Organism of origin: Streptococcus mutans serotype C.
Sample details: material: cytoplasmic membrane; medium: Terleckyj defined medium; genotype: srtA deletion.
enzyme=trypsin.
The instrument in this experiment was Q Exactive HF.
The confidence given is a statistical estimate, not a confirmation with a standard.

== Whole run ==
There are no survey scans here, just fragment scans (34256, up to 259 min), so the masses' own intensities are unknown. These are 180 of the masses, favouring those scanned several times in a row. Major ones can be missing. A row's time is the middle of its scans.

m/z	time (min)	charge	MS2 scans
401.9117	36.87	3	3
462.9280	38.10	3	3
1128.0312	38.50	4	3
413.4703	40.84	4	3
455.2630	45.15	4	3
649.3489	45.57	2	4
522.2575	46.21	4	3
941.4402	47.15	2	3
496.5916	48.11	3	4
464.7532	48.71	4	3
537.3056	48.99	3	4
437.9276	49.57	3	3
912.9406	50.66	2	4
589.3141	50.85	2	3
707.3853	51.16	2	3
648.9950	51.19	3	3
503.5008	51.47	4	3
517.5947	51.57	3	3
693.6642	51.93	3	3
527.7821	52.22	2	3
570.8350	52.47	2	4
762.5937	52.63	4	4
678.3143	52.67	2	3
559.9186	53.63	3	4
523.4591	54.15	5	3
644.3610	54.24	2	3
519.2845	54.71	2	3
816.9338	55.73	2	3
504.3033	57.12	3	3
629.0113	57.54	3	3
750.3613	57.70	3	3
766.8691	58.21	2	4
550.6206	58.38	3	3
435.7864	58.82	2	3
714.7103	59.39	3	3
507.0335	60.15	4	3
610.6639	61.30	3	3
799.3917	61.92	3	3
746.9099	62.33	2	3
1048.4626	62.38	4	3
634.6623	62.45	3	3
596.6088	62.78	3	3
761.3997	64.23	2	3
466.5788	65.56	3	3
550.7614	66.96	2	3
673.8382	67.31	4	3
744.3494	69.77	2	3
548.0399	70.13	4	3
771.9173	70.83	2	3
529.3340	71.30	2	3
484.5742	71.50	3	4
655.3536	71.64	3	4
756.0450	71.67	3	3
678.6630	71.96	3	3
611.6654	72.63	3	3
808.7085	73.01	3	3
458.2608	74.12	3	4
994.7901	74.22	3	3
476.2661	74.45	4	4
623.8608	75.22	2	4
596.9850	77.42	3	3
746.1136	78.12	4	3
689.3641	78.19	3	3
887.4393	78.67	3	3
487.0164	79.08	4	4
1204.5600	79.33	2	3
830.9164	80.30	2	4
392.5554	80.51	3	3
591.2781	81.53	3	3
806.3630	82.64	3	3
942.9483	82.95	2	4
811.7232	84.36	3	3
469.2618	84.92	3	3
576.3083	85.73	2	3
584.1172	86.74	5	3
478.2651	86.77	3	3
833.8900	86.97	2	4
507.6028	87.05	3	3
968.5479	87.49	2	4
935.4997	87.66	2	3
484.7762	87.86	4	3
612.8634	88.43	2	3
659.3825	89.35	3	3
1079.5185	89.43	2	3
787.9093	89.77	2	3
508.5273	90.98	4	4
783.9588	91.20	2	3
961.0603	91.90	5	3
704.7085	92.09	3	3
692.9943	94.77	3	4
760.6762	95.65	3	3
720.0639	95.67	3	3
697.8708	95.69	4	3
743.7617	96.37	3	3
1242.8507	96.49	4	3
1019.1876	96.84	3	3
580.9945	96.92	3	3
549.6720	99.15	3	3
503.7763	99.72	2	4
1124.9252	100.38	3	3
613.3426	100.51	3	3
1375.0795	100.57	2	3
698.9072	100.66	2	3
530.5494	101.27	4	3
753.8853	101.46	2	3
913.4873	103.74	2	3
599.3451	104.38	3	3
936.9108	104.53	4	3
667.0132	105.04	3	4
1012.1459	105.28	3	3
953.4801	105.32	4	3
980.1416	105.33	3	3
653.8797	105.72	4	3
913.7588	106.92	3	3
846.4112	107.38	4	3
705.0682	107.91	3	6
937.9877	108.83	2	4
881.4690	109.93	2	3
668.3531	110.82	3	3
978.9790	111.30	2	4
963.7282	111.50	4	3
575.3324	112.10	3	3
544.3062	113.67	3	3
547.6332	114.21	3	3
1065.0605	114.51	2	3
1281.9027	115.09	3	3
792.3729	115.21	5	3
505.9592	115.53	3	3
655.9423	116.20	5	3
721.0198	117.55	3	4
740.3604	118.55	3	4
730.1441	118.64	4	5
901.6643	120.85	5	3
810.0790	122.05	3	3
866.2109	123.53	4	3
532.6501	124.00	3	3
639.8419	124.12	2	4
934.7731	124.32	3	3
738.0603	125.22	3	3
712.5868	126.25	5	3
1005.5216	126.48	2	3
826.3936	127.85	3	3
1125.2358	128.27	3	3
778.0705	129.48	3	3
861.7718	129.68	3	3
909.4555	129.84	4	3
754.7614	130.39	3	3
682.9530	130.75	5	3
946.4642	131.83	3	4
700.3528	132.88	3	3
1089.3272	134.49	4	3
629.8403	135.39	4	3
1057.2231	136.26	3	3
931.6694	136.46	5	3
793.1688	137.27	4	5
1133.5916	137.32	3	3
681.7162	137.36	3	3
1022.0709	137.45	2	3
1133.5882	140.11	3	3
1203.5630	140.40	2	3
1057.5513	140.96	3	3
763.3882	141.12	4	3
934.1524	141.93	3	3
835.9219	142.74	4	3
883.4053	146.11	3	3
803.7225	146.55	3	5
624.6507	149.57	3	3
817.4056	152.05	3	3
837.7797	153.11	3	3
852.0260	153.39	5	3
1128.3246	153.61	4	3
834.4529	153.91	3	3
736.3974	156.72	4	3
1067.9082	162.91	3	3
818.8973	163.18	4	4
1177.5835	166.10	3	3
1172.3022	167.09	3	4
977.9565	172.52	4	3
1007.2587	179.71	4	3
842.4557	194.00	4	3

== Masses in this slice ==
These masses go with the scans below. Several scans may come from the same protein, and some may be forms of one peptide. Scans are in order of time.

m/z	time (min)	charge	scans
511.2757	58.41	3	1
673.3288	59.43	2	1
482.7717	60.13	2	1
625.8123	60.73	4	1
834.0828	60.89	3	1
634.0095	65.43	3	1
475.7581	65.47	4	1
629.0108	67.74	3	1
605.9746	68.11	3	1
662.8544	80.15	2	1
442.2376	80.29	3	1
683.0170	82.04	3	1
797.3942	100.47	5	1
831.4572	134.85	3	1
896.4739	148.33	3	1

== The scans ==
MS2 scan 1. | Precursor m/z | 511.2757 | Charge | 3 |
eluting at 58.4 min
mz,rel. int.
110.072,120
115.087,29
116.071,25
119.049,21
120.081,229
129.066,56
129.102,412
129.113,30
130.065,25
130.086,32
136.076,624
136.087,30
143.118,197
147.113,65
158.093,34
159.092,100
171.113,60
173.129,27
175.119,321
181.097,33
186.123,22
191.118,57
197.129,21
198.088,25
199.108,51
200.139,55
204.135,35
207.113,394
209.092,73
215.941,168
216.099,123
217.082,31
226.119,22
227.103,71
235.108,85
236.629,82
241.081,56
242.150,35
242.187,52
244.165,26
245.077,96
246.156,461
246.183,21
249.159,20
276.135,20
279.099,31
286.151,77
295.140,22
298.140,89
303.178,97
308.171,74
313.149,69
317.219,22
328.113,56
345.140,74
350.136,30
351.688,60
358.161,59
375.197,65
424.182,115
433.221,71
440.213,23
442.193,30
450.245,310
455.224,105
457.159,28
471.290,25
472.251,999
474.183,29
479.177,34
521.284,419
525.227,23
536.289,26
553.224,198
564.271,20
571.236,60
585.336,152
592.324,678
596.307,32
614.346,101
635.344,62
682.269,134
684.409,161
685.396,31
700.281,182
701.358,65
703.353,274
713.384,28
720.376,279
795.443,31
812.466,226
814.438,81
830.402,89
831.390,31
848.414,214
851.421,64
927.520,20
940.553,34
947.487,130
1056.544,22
Annotation: 129.113 imm R | 136.076 imm Y | 158.093 y1-NH3 | 175.119 y1 | 207.113 a2 | 235.108 b2 | 236.629 y4²⁺ | 246.156 y2 | 298.140 internal-PEA | 350.136 b3 | 358.161 internal-DEL | 375.197 y3 | 455.224 y4-NH3 | 472.251 y4 | 479.177 b4 | 585.336 y5 | 684.409 y6 | 795.443 y7-NH3 | 812.466 y7 | 830.402 b7-H2O | 831.390 b7-NH3 | 848.414 b7 | 940.553 y8 | 947.487 b8
Likeliest peptide: AYDELKQVLPEAR
How sure: confident, 99%
Protein: Replication restart protein PriA (priA, Q8CWY3)
Apparently also in the isolation window: EPSQEELQAAFQR/3 at m/z 511.58, with 227.103 b2 | 303.178 y2 | 442.193 b4 | 450.245 y3 | 521.284 y4 | 571.236 b5 | 700.281 b6 | 720.376 y6

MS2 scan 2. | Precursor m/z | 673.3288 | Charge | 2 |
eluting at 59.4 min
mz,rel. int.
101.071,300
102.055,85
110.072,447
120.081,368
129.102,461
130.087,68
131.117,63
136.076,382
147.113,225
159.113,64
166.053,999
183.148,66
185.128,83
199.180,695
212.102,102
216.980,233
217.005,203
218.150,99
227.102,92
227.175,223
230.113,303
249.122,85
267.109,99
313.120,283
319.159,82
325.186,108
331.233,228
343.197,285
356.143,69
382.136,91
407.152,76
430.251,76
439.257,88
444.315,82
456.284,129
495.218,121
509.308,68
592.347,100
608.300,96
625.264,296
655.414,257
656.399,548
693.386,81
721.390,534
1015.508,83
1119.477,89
Annotation: 101.071 imm Q | 102.055 imm E | 110.072 imm H | 120.081 imm F | 166.053 y1 | 199.180 a2 | 227.102 internal-EP | 227.175 b2 | 249.122 y2-CH4SO | 267.109 internal-HE | 313.120 y2 | 382.136 y3-H2O | 495.218 internal-IDHE | 592.347 b5 | 625.264 y5 | 721.390 b6 | 1015.508 b9-H2O | 1119.477 y9
Likeliest peptide: LIIDHEPQSFM[Oxidation]
How sure: confident, 99%
Protein: Replication restart protein PriA (priA, Q8CWY3)

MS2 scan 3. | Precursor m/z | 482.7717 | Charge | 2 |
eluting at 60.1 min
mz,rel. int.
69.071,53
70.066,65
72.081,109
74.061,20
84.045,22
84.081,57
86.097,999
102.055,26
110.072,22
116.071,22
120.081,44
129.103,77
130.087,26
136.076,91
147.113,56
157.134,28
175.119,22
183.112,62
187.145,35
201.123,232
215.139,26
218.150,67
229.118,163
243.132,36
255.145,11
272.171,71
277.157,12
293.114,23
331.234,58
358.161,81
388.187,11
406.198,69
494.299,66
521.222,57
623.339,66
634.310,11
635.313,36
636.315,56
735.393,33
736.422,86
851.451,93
Annotation: 84.045 imm E-H2O | 84.081 imm K-NH3 | 86.097 imm L/I | 102.055 imm E | 129.103 y1-H2O | 130.087 y1-NH3 | 136.076 imm Y | 147.113 y1 | 201.123 a2 | 215.139 internal-IE-CO | 218.150 y2 | 229.118 b2 | 243.132 internal-IE | 277.157 internal-YL | 293.114 internal-EY | 331.234 y3 | 358.161 internal-DIE | 388.187 internal-IEY-H2O | 406.198 internal-IEY | 494.299 y4 | 521.222 internal-DIEY | 623.339 y5 | 634.310 b5 | 736.422 y6 | 851.451 y7
Likeliest peptide: IDIEYLAK
How sure: confident, 99%
Protein: Replication restart protein PriA (priA, Q8CWY3)

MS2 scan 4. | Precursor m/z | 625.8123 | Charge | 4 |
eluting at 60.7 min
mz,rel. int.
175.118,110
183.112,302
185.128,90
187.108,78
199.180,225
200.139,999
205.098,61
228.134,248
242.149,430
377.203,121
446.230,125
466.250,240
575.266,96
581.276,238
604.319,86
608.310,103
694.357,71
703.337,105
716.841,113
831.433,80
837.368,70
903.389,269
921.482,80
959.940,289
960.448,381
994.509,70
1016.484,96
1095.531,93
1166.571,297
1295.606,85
Annotation: 175.118 y1 | 185.128 internal-AI | 200.139 a2 | 228.134 b2 | 242.149 internal-IGA | 446.230 y4 | 694.357 b13-H2O²⁺ | 703.337 y6 | 716.841 y12²⁺ | 831.433 y7 | 837.368 y14-NH3²⁺ | 903.389 y15²⁺ | 959.940 y16²⁺ | 960.448 y16²⁺ M+1 | 994.509 y8 | 1016.484 y17²⁺ | 1095.531 y9 | 1166.571 y10 | 1295.606 y11
Likeliest peptide: NIGAIIIDEEHEATYKQESSPR
How sure: confident, 99%
Protein: Replication restart protein PriA (priA, Q8CWY3)

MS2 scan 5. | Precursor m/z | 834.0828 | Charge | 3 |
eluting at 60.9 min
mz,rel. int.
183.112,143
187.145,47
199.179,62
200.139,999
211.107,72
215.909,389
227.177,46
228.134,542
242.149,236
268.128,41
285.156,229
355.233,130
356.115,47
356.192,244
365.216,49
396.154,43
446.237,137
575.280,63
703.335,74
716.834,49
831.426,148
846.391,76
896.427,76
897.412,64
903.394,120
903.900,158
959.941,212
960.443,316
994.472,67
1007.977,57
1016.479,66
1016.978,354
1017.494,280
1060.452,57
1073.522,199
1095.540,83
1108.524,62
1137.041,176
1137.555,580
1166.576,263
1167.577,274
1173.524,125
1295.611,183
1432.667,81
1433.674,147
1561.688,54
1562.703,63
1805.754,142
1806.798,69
The same neutral mass as scan 4, at another charge and at about the same time. Shared peaks include that scan's y7, y9, y10, y11, y12²⁺, y15²⁺, y16²⁺ and y17²⁺.
Annotation: 199.179 internal-II-CO | 200.139 a2 | 211.107 b2-NH3 | 227.177 internal-II | 228.134 b2 | 242.149 internal-IGA | 268.128 b3-NH3 | 285.156 b3 | 355.233 internal-IGAI | 356.192 b4 | 446.237 y4 | 575.280 y5 | 703.335 y6 | 716.834 y12²⁺ | 831.426 y7 | 903.394 y15²⁺ | 903.900 y15²⁺ M+1 | 959.941 y16²⁺ | 960.443 y16²⁺ M+1 | 1007.977 y17-NH3²⁺ | 1016.479 y17²⁺ | 1095.540 y9 | 1108.524 y19²⁺ | 1137.041 y20²⁺ | 1166.576 y10 | 1167.577 y10 M+1 | 1295.611 y11 | 1432.667 y12
Likeliest peptide: NIGAIIIDEEHEATYKQESSPR
How sure: confident, 99%
Protein: Replication restart protein PriA (priA, Q8CWY3)

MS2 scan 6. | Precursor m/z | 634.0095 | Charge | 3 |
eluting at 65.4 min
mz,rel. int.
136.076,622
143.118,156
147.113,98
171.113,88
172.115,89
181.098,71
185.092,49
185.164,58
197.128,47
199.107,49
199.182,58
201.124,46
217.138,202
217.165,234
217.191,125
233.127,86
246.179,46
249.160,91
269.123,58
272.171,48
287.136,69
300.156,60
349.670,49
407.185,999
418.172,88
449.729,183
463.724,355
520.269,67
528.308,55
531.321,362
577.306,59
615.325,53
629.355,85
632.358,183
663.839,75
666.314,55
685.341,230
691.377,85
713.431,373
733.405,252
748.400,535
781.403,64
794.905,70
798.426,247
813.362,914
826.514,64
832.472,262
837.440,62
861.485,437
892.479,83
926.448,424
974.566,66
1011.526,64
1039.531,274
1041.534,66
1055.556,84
Annotation: 143.118 internal-LG-CO | 147.113 y1 | 171.113 internal-LG | 201.124 y2-NH3 | 269.123 internal-GTQ-H2O | 287.136 internal-GTQ | 300.156 internal-ADI | 349.670 b6²⁺ | 407.185 b7²⁺ | 418.172 internal-GTQM | 463.724 b8²⁺ | 520.269 b9²⁺ | 691.377 y6 | 748.400 y7 | 813.362 b7 | 861.485 y8 | 926.448 b8 | 974.566 y9 | 1039.531 b9
Likeliest peptide: FGRHEADILLGTQMIAK
How sure: fairly confident, 90%
Protein: Replication restart protein PriA (priA, Q8CWY3)

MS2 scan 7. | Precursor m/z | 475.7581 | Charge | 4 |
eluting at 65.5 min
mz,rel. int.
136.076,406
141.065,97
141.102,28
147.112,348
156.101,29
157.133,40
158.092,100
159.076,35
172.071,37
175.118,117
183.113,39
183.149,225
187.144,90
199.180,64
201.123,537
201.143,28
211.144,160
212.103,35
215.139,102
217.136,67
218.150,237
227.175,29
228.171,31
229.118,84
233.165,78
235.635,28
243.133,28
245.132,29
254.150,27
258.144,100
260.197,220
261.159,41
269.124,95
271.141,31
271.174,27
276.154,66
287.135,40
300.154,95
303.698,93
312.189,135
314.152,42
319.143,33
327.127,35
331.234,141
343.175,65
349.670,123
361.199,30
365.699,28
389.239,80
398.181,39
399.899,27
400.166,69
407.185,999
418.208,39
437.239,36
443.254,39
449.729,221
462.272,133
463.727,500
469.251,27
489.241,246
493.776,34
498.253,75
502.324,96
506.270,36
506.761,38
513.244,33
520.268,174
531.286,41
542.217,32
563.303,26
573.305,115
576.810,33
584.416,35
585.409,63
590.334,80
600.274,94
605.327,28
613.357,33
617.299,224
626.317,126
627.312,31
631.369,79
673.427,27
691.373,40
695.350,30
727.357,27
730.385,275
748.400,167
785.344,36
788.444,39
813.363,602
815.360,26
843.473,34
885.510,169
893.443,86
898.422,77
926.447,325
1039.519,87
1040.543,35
Same neutral mass as scan 6, in a different charge state and at about the same time. The peaks in common include scan 6's b7²⁺, b8, b8²⁺, b9, b9²⁺, y1, y6 and y7.
Annotation: 141.065 internal-GT-H2O | 147.112 y1 | 159.076 internal-GT | 199.180 internal-IL-CO | 201.123 y2-NH3 | 217.136 internal-MI-CO | 218.150 y2 | 227.175 internal-IL | 229.118 internal-DI | 245.132 internal-MI | 269.124 internal-GTQ-H2O | 287.135 internal-GTQ | 300.154 internal-ADI | 314.152 b5²⁺ | 331.234 y3 | 349.670 b6²⁺ | 361.199 b3 | 365.699 y7-H2O²⁺ | 398.181 b7-H2O²⁺ | 407.185 b7²⁺ | 462.272 y4 | 463.727 b8²⁺ | 498.253 b4 | 520.268 b9²⁺ | 573.305 y5-NH3 | 576.810 b10²⁺ | 590.334 y5 | 605.327 b11²⁺ | 691.373 y6 | 730.385 y7-H2O | 748.400 y7 | 813.363 b7 | 843.473 y8-H2O | 926.447 b8 | 1039.519 b9
Likeliest peptide: FGRHEADILLGTQMIAK
How sure: confident, 99%
Protein: Replication restart protein PriA (priA, Q8CWY3)

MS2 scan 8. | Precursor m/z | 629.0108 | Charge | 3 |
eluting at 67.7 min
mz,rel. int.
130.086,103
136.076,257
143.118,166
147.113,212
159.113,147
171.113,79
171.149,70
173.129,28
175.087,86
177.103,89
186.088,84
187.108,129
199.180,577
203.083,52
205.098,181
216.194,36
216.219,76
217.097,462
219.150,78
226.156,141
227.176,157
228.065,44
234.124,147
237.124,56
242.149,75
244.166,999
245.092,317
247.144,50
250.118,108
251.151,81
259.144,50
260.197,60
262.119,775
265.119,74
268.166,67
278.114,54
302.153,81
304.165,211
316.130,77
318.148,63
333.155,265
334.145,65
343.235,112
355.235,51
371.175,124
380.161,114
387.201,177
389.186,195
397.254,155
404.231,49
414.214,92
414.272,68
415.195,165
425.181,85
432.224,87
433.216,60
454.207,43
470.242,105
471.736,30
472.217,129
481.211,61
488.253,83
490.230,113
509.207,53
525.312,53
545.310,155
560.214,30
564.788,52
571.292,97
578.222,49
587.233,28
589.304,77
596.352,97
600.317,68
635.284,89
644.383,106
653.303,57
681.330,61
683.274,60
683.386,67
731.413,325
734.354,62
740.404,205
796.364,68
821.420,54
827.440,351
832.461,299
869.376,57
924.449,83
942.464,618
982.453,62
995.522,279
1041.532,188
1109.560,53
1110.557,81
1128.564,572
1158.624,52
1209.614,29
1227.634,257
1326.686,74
Annotation: 130.086 y1-NH3 | 147.113 y1 | 199.180 a2 | 227.176 b2 | 260.197 y2 | 304.165 internal-GFV | 333.155 internal-QGF | 355.235 b3 | 397.254 y3 | 432.224 internal-QGFV | 471.736 y9²⁺ | 525.312 y4 | 564.788 y11²⁺ | 596.352 y5 | 683.386 y6 | 740.404 y7 | 821.420 y16-NH3²⁺ | 827.440 y8 | 924.449 y9-H2O | 942.464 y9 | 1041.532 y10 | 1110.557 y11-H2O | 1128.564 y11 | 1209.614 y12-H2O | 1227.634 y12
Likeliest peptide: LLQGFVVSVDSGSAQHLK
How sure: confident, 99%
Protein: Replication restart protein PriA (priA, Q8CWY3)
Apparently also in the isolation window: FNYTSVMAVPK/2 at m/z 628.82, with 244.166 y2 | 262.119 b2 | 343.235 y3 | 414.272 y4 | 425.181 b3 | 545.310 y5 | 644.383 y6 | 731.413 y7 | 832.461 y8 | 995.522 y9 | 1109.560 y10

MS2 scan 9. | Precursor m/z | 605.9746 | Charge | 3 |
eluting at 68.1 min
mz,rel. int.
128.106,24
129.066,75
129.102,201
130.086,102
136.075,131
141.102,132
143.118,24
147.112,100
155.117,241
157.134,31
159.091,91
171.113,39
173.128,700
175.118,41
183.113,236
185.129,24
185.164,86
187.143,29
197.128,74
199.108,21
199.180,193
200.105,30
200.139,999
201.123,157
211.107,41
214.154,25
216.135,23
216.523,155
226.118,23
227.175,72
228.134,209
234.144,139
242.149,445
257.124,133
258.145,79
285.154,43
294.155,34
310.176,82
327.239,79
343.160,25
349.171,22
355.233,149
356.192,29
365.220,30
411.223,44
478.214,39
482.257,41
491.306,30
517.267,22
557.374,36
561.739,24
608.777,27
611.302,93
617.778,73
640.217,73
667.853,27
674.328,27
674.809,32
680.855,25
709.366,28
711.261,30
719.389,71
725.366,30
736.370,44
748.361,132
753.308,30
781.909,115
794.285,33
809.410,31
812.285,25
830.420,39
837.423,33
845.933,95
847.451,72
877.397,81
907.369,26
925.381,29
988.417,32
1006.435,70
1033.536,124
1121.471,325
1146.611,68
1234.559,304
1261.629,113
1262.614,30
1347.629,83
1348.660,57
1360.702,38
Against scan 4, the neutral mass is about 684.32 Da lighter. The peaks in common include scan 4's b2. Moved by the same mass, divided by the ion's charge: that scan's y7 to 147.112 (y1 here), y9 to 411.223 (y3 here), y10 to 482.257 (y4 here), y11 to 611.302 (y5 here), y16²⁺ to 617.778 (y10²⁺ here).
Annotation: 129.102 y1-H2O | 130.086 y1-NH3 | 136.075 imm Y | 147.112 y1 | 200.139 a2 | 211.107 b2-NH3 | 228.134 b2 | 242.149 internal-IGA | 285.154 b3 | 310.176 y2 | 355.233 internal-IGAI | 356.192 b4 | 411.223 y3 | 482.257 y4 | 608.777 y10-H2O²⁺ | 611.302 y5 | 617.778 y10²⁺ | 674.328 y11²⁺ | 748.361 y6 | 877.397 y7 | 1006.435 y8 | 1121.471 y9 | 1234.559 y10 | 1347.629 y11
Likeliest peptide: NIGAIIIDEEHEATYK
How sure: confident, 99%
Protein: Replication restart protein PriA (priA, Q8CWY3)

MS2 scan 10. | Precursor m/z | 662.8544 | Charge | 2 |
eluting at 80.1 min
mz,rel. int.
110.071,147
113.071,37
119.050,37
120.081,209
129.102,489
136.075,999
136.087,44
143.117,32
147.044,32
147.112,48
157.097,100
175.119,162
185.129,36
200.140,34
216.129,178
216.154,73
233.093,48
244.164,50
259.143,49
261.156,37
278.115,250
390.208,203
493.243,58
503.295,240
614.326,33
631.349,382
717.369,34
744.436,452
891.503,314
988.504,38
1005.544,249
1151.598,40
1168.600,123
Annotation: 120.081 imm F | 129.102 a2 | 136.075 imm Y | 157.097 b2 | 175.119 y1 | 278.115 internal-YN | 390.208 y3 | 503.295 y4 | 614.326 y5-NH3 | 631.349 y5 | 744.436 y6 | 891.503 y7 | 988.504 y8-NH3 | 1005.544 y8 | 1168.600 y9
Likeliest peptide: GVYNFLQLSQR
How sure: confident, 99%
Protein: Replication restart protein PriA (priA, Q8CWY3)

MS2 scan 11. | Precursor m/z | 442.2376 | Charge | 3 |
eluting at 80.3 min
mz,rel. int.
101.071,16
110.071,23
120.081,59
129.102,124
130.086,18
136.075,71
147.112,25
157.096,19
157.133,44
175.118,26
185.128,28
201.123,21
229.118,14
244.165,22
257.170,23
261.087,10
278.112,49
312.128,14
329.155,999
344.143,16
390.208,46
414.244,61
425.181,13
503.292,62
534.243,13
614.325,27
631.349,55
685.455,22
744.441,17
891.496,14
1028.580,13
Same neutral mass as scan 10, in a different charge state and at about the same time. Recurring here: scan 10's b2, y1, y3, y4, y5 and y7.
Annotation: 101.071 imm Q | 120.081 imm F | 129.102 a2 | 136.075 imm Y | 157.096 b2 | 175.118 y1 | 390.208 y3 | 425.181 internal-YNF | 503.292 y4 | 614.325 y5-NH3 | 631.349 y5 | 891.496 y7
Likeliest peptide: GVYNFLQLSQR
How sure: confident, 99%
Protein: Replication restart protein PriA (priA, Q8CWY3)

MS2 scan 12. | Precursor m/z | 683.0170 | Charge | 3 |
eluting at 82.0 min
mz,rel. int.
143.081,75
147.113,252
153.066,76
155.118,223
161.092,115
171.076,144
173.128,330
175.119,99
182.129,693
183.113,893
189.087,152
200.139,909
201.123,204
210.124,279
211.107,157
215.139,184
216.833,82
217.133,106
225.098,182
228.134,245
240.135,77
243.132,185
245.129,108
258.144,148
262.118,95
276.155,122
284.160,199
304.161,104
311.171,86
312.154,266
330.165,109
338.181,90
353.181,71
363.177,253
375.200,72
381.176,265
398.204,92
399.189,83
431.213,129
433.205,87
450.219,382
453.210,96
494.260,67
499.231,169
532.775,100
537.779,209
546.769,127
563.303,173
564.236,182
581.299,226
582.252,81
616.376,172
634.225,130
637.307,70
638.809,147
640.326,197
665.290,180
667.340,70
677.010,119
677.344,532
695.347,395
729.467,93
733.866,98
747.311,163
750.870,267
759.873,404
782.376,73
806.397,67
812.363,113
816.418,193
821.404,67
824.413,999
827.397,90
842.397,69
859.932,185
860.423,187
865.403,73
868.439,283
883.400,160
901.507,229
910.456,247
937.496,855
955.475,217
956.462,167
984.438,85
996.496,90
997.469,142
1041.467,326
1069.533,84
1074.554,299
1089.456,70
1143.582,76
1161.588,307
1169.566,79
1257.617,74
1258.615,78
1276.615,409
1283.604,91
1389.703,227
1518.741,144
Annotation: 147.113 y1 | 161.092 internal-TS-CO | 171.076 internal-TS-H2O | 173.128 internal-VT-CO | 183.113 internal-VT-H2O | 189.087 internal-TS | 200.139 a2 | 201.123 internal-VT | 210.124 b2-H2O | 211.107 b2-NH3 | 215.139 internal-IE-CO | 225.098 internal-SH | 228.134 b2 | 243.132 internal-IE | 258.144 y2-H2O | 262.118 internal-FN | 276.155 y2 | 311.171 b3-H2O | 312.154 b3-NH3 | 330.165 internal-SIE | 338.181 internal-SHL | 375.200 internal-LFN | 398.204 b4-H2O | 399.189 b4-NH3 | 431.213 internal-TSIE | 450.219 y4 | 453.210 internal-LDSH | 537.779 y9²⁺ | 546.769 b10-H2O²⁺ | 563.303 y5 | 581.299 y10²⁺ | 638.809 y11²⁺ | 640.326 b6-H2O | 677.010 precursor-H2O³⁺ | 677.344 y6 | 695.347 y12²⁺ | 733.866 b13-H2O²⁺ | 750.870 y13-H2O²⁺ | 759.873 y13²⁺ | 806.397 y7-H2O | 816.418 y14²⁺ | 824.413 y7 | 859.932 y15²⁺ | 868.439 b8-H2O | 910.456 y16²⁺ | 937.496 y8 | 955.475 b9-H2O | 956.462 b9-NH3 | 1074.554 y9 | 1143.582 y10-H2O | 1161.588 y10 | 1258.615 y11-H2O | 1276.615 y11 | 1389.703 y12 | 1518.741 y13
Likeliest peptide: QVTSIELDSHLFNLSSEK
How sure: confident, 99%
Protein: rRNA adenine N-6-methyltransferase (erm(B), A0A7T1TW33)

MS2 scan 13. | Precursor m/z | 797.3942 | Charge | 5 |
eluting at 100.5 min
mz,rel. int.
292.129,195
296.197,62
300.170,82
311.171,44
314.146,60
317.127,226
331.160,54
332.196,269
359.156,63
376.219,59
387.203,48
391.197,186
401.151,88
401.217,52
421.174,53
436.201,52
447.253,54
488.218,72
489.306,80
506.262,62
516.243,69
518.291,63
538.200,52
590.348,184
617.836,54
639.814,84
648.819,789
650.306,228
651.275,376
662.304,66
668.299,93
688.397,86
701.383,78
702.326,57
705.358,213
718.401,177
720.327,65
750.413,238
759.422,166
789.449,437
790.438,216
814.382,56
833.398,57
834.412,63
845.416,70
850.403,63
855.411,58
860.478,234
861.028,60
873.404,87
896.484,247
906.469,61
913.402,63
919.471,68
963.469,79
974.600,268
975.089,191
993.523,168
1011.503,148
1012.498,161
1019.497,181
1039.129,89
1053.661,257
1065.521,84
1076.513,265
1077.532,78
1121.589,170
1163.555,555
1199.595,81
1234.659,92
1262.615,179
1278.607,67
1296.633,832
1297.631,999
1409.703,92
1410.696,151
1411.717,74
Annotation: none
Likeliest peptide: not identified

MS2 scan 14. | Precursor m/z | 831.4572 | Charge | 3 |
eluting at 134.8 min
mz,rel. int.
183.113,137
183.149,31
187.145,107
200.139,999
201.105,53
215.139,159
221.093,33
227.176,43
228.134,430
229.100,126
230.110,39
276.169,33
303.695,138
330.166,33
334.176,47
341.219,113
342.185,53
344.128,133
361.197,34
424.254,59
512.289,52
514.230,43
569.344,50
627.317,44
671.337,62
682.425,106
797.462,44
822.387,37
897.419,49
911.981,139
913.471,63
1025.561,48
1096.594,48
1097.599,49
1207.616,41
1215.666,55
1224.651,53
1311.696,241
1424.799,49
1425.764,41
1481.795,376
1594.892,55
Annotation: 187.145 internal-LT-CO | 200.139 a2 | 201.105 internal-PM-CO | 215.139 internal-LT | 227.176 internal-IL | 228.134 b2 | 229.100 internal-PM | 276.169 internal-FK | 330.166 internal-TID | 341.219 b3 | 342.185 internal-PMI | 344.128 internal-DPM | 424.254 b4-H2O | 512.289 internal-PMIGL | 569.344 y4 | 682.425 y5 | 797.462 y6 | 911.981 y16²⁺ | 1025.561 y8 | 1096.594 y9 | 1097.599 y9 M+1 | 1207.616 y10-NH3 | 1224.651 y10 | 1311.696 y11 | 1424.799 y12 | 1481.795 y13 | 1594.892 y14
Likeliest peptide: NILTIDPMIGLSQADIDLFFKK
How sure: confident, 99%
Protein: ATP-dependent RecD2 DNA helicase (recD2, A0AAX1K228)

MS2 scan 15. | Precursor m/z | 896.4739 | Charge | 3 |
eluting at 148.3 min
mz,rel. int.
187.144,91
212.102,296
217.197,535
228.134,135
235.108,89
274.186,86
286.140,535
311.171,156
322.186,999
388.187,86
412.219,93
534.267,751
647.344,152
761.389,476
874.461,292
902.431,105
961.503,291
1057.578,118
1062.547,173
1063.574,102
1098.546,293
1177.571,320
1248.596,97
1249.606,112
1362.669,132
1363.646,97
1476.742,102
Annotation: 212.102 internal-PN | 228.134 internal-LN | 286.140 b3 | 311.171 internal-PNV | 322.186 y2 | 412.219 internal-PNVT | 534.267 y4 | 647.344 y5 | 761.389 y6 | 874.461 y7 | 961.503 y8 | 1062.547 y9 | 1177.571 y10 | 1248.596 y11 | 1249.606 y11 M+1 | 1362.669 y12
Likeliest peptide: GLDFPNVTLVGVLNADTSLNLPDFR
How sure: fairly confident, 90%
Protein: Replication restart protein PriA (priA, Q8CWY3)

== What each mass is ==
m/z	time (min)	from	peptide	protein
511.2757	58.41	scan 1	AYDELKQVLPEAR	priA
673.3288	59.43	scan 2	LIIDHEPQSFM[Oxidation]	priA
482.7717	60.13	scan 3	IDIEYLAK	priA
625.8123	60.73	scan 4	NIGAIIIDEEHEATYKQESSPR	priA
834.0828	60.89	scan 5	NIGAIIIDEEHEATYKQESSPR	priA
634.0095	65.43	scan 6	FGRHEADILLGTQMIAK	priA
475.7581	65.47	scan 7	FGRHEADILLGTQMIAK	priA
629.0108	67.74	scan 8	LLQGFVVSVDSGSAQHLK	priA
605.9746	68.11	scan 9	NIGAIIIDEEHEATYK	priA
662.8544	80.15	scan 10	GVYNFLQLSQR	priA
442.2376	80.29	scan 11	GVYNFLQLSQR	priA
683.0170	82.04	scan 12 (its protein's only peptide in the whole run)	QVTSIELDSHLFNLSSEK	erm(B) (rests on one peptide)
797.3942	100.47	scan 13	unassigned	-
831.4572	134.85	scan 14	NILTIDPMIGLSQADIDLFFKK	recD2
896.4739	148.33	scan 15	GLDFPNVTLVGVLNADTSLNLPDFR	priA

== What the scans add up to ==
- Scans 1, 2, 3, 4, 5, 6, 7, 8, 9, 10, 11 and 15: 9 peptides of Replication restart protein PriA (priA, Q8CWY3). These scans cover residues 48-65, 159-166, 373-394, 430-440, 558-570, 592-633 and 784-794 of its 794 residues.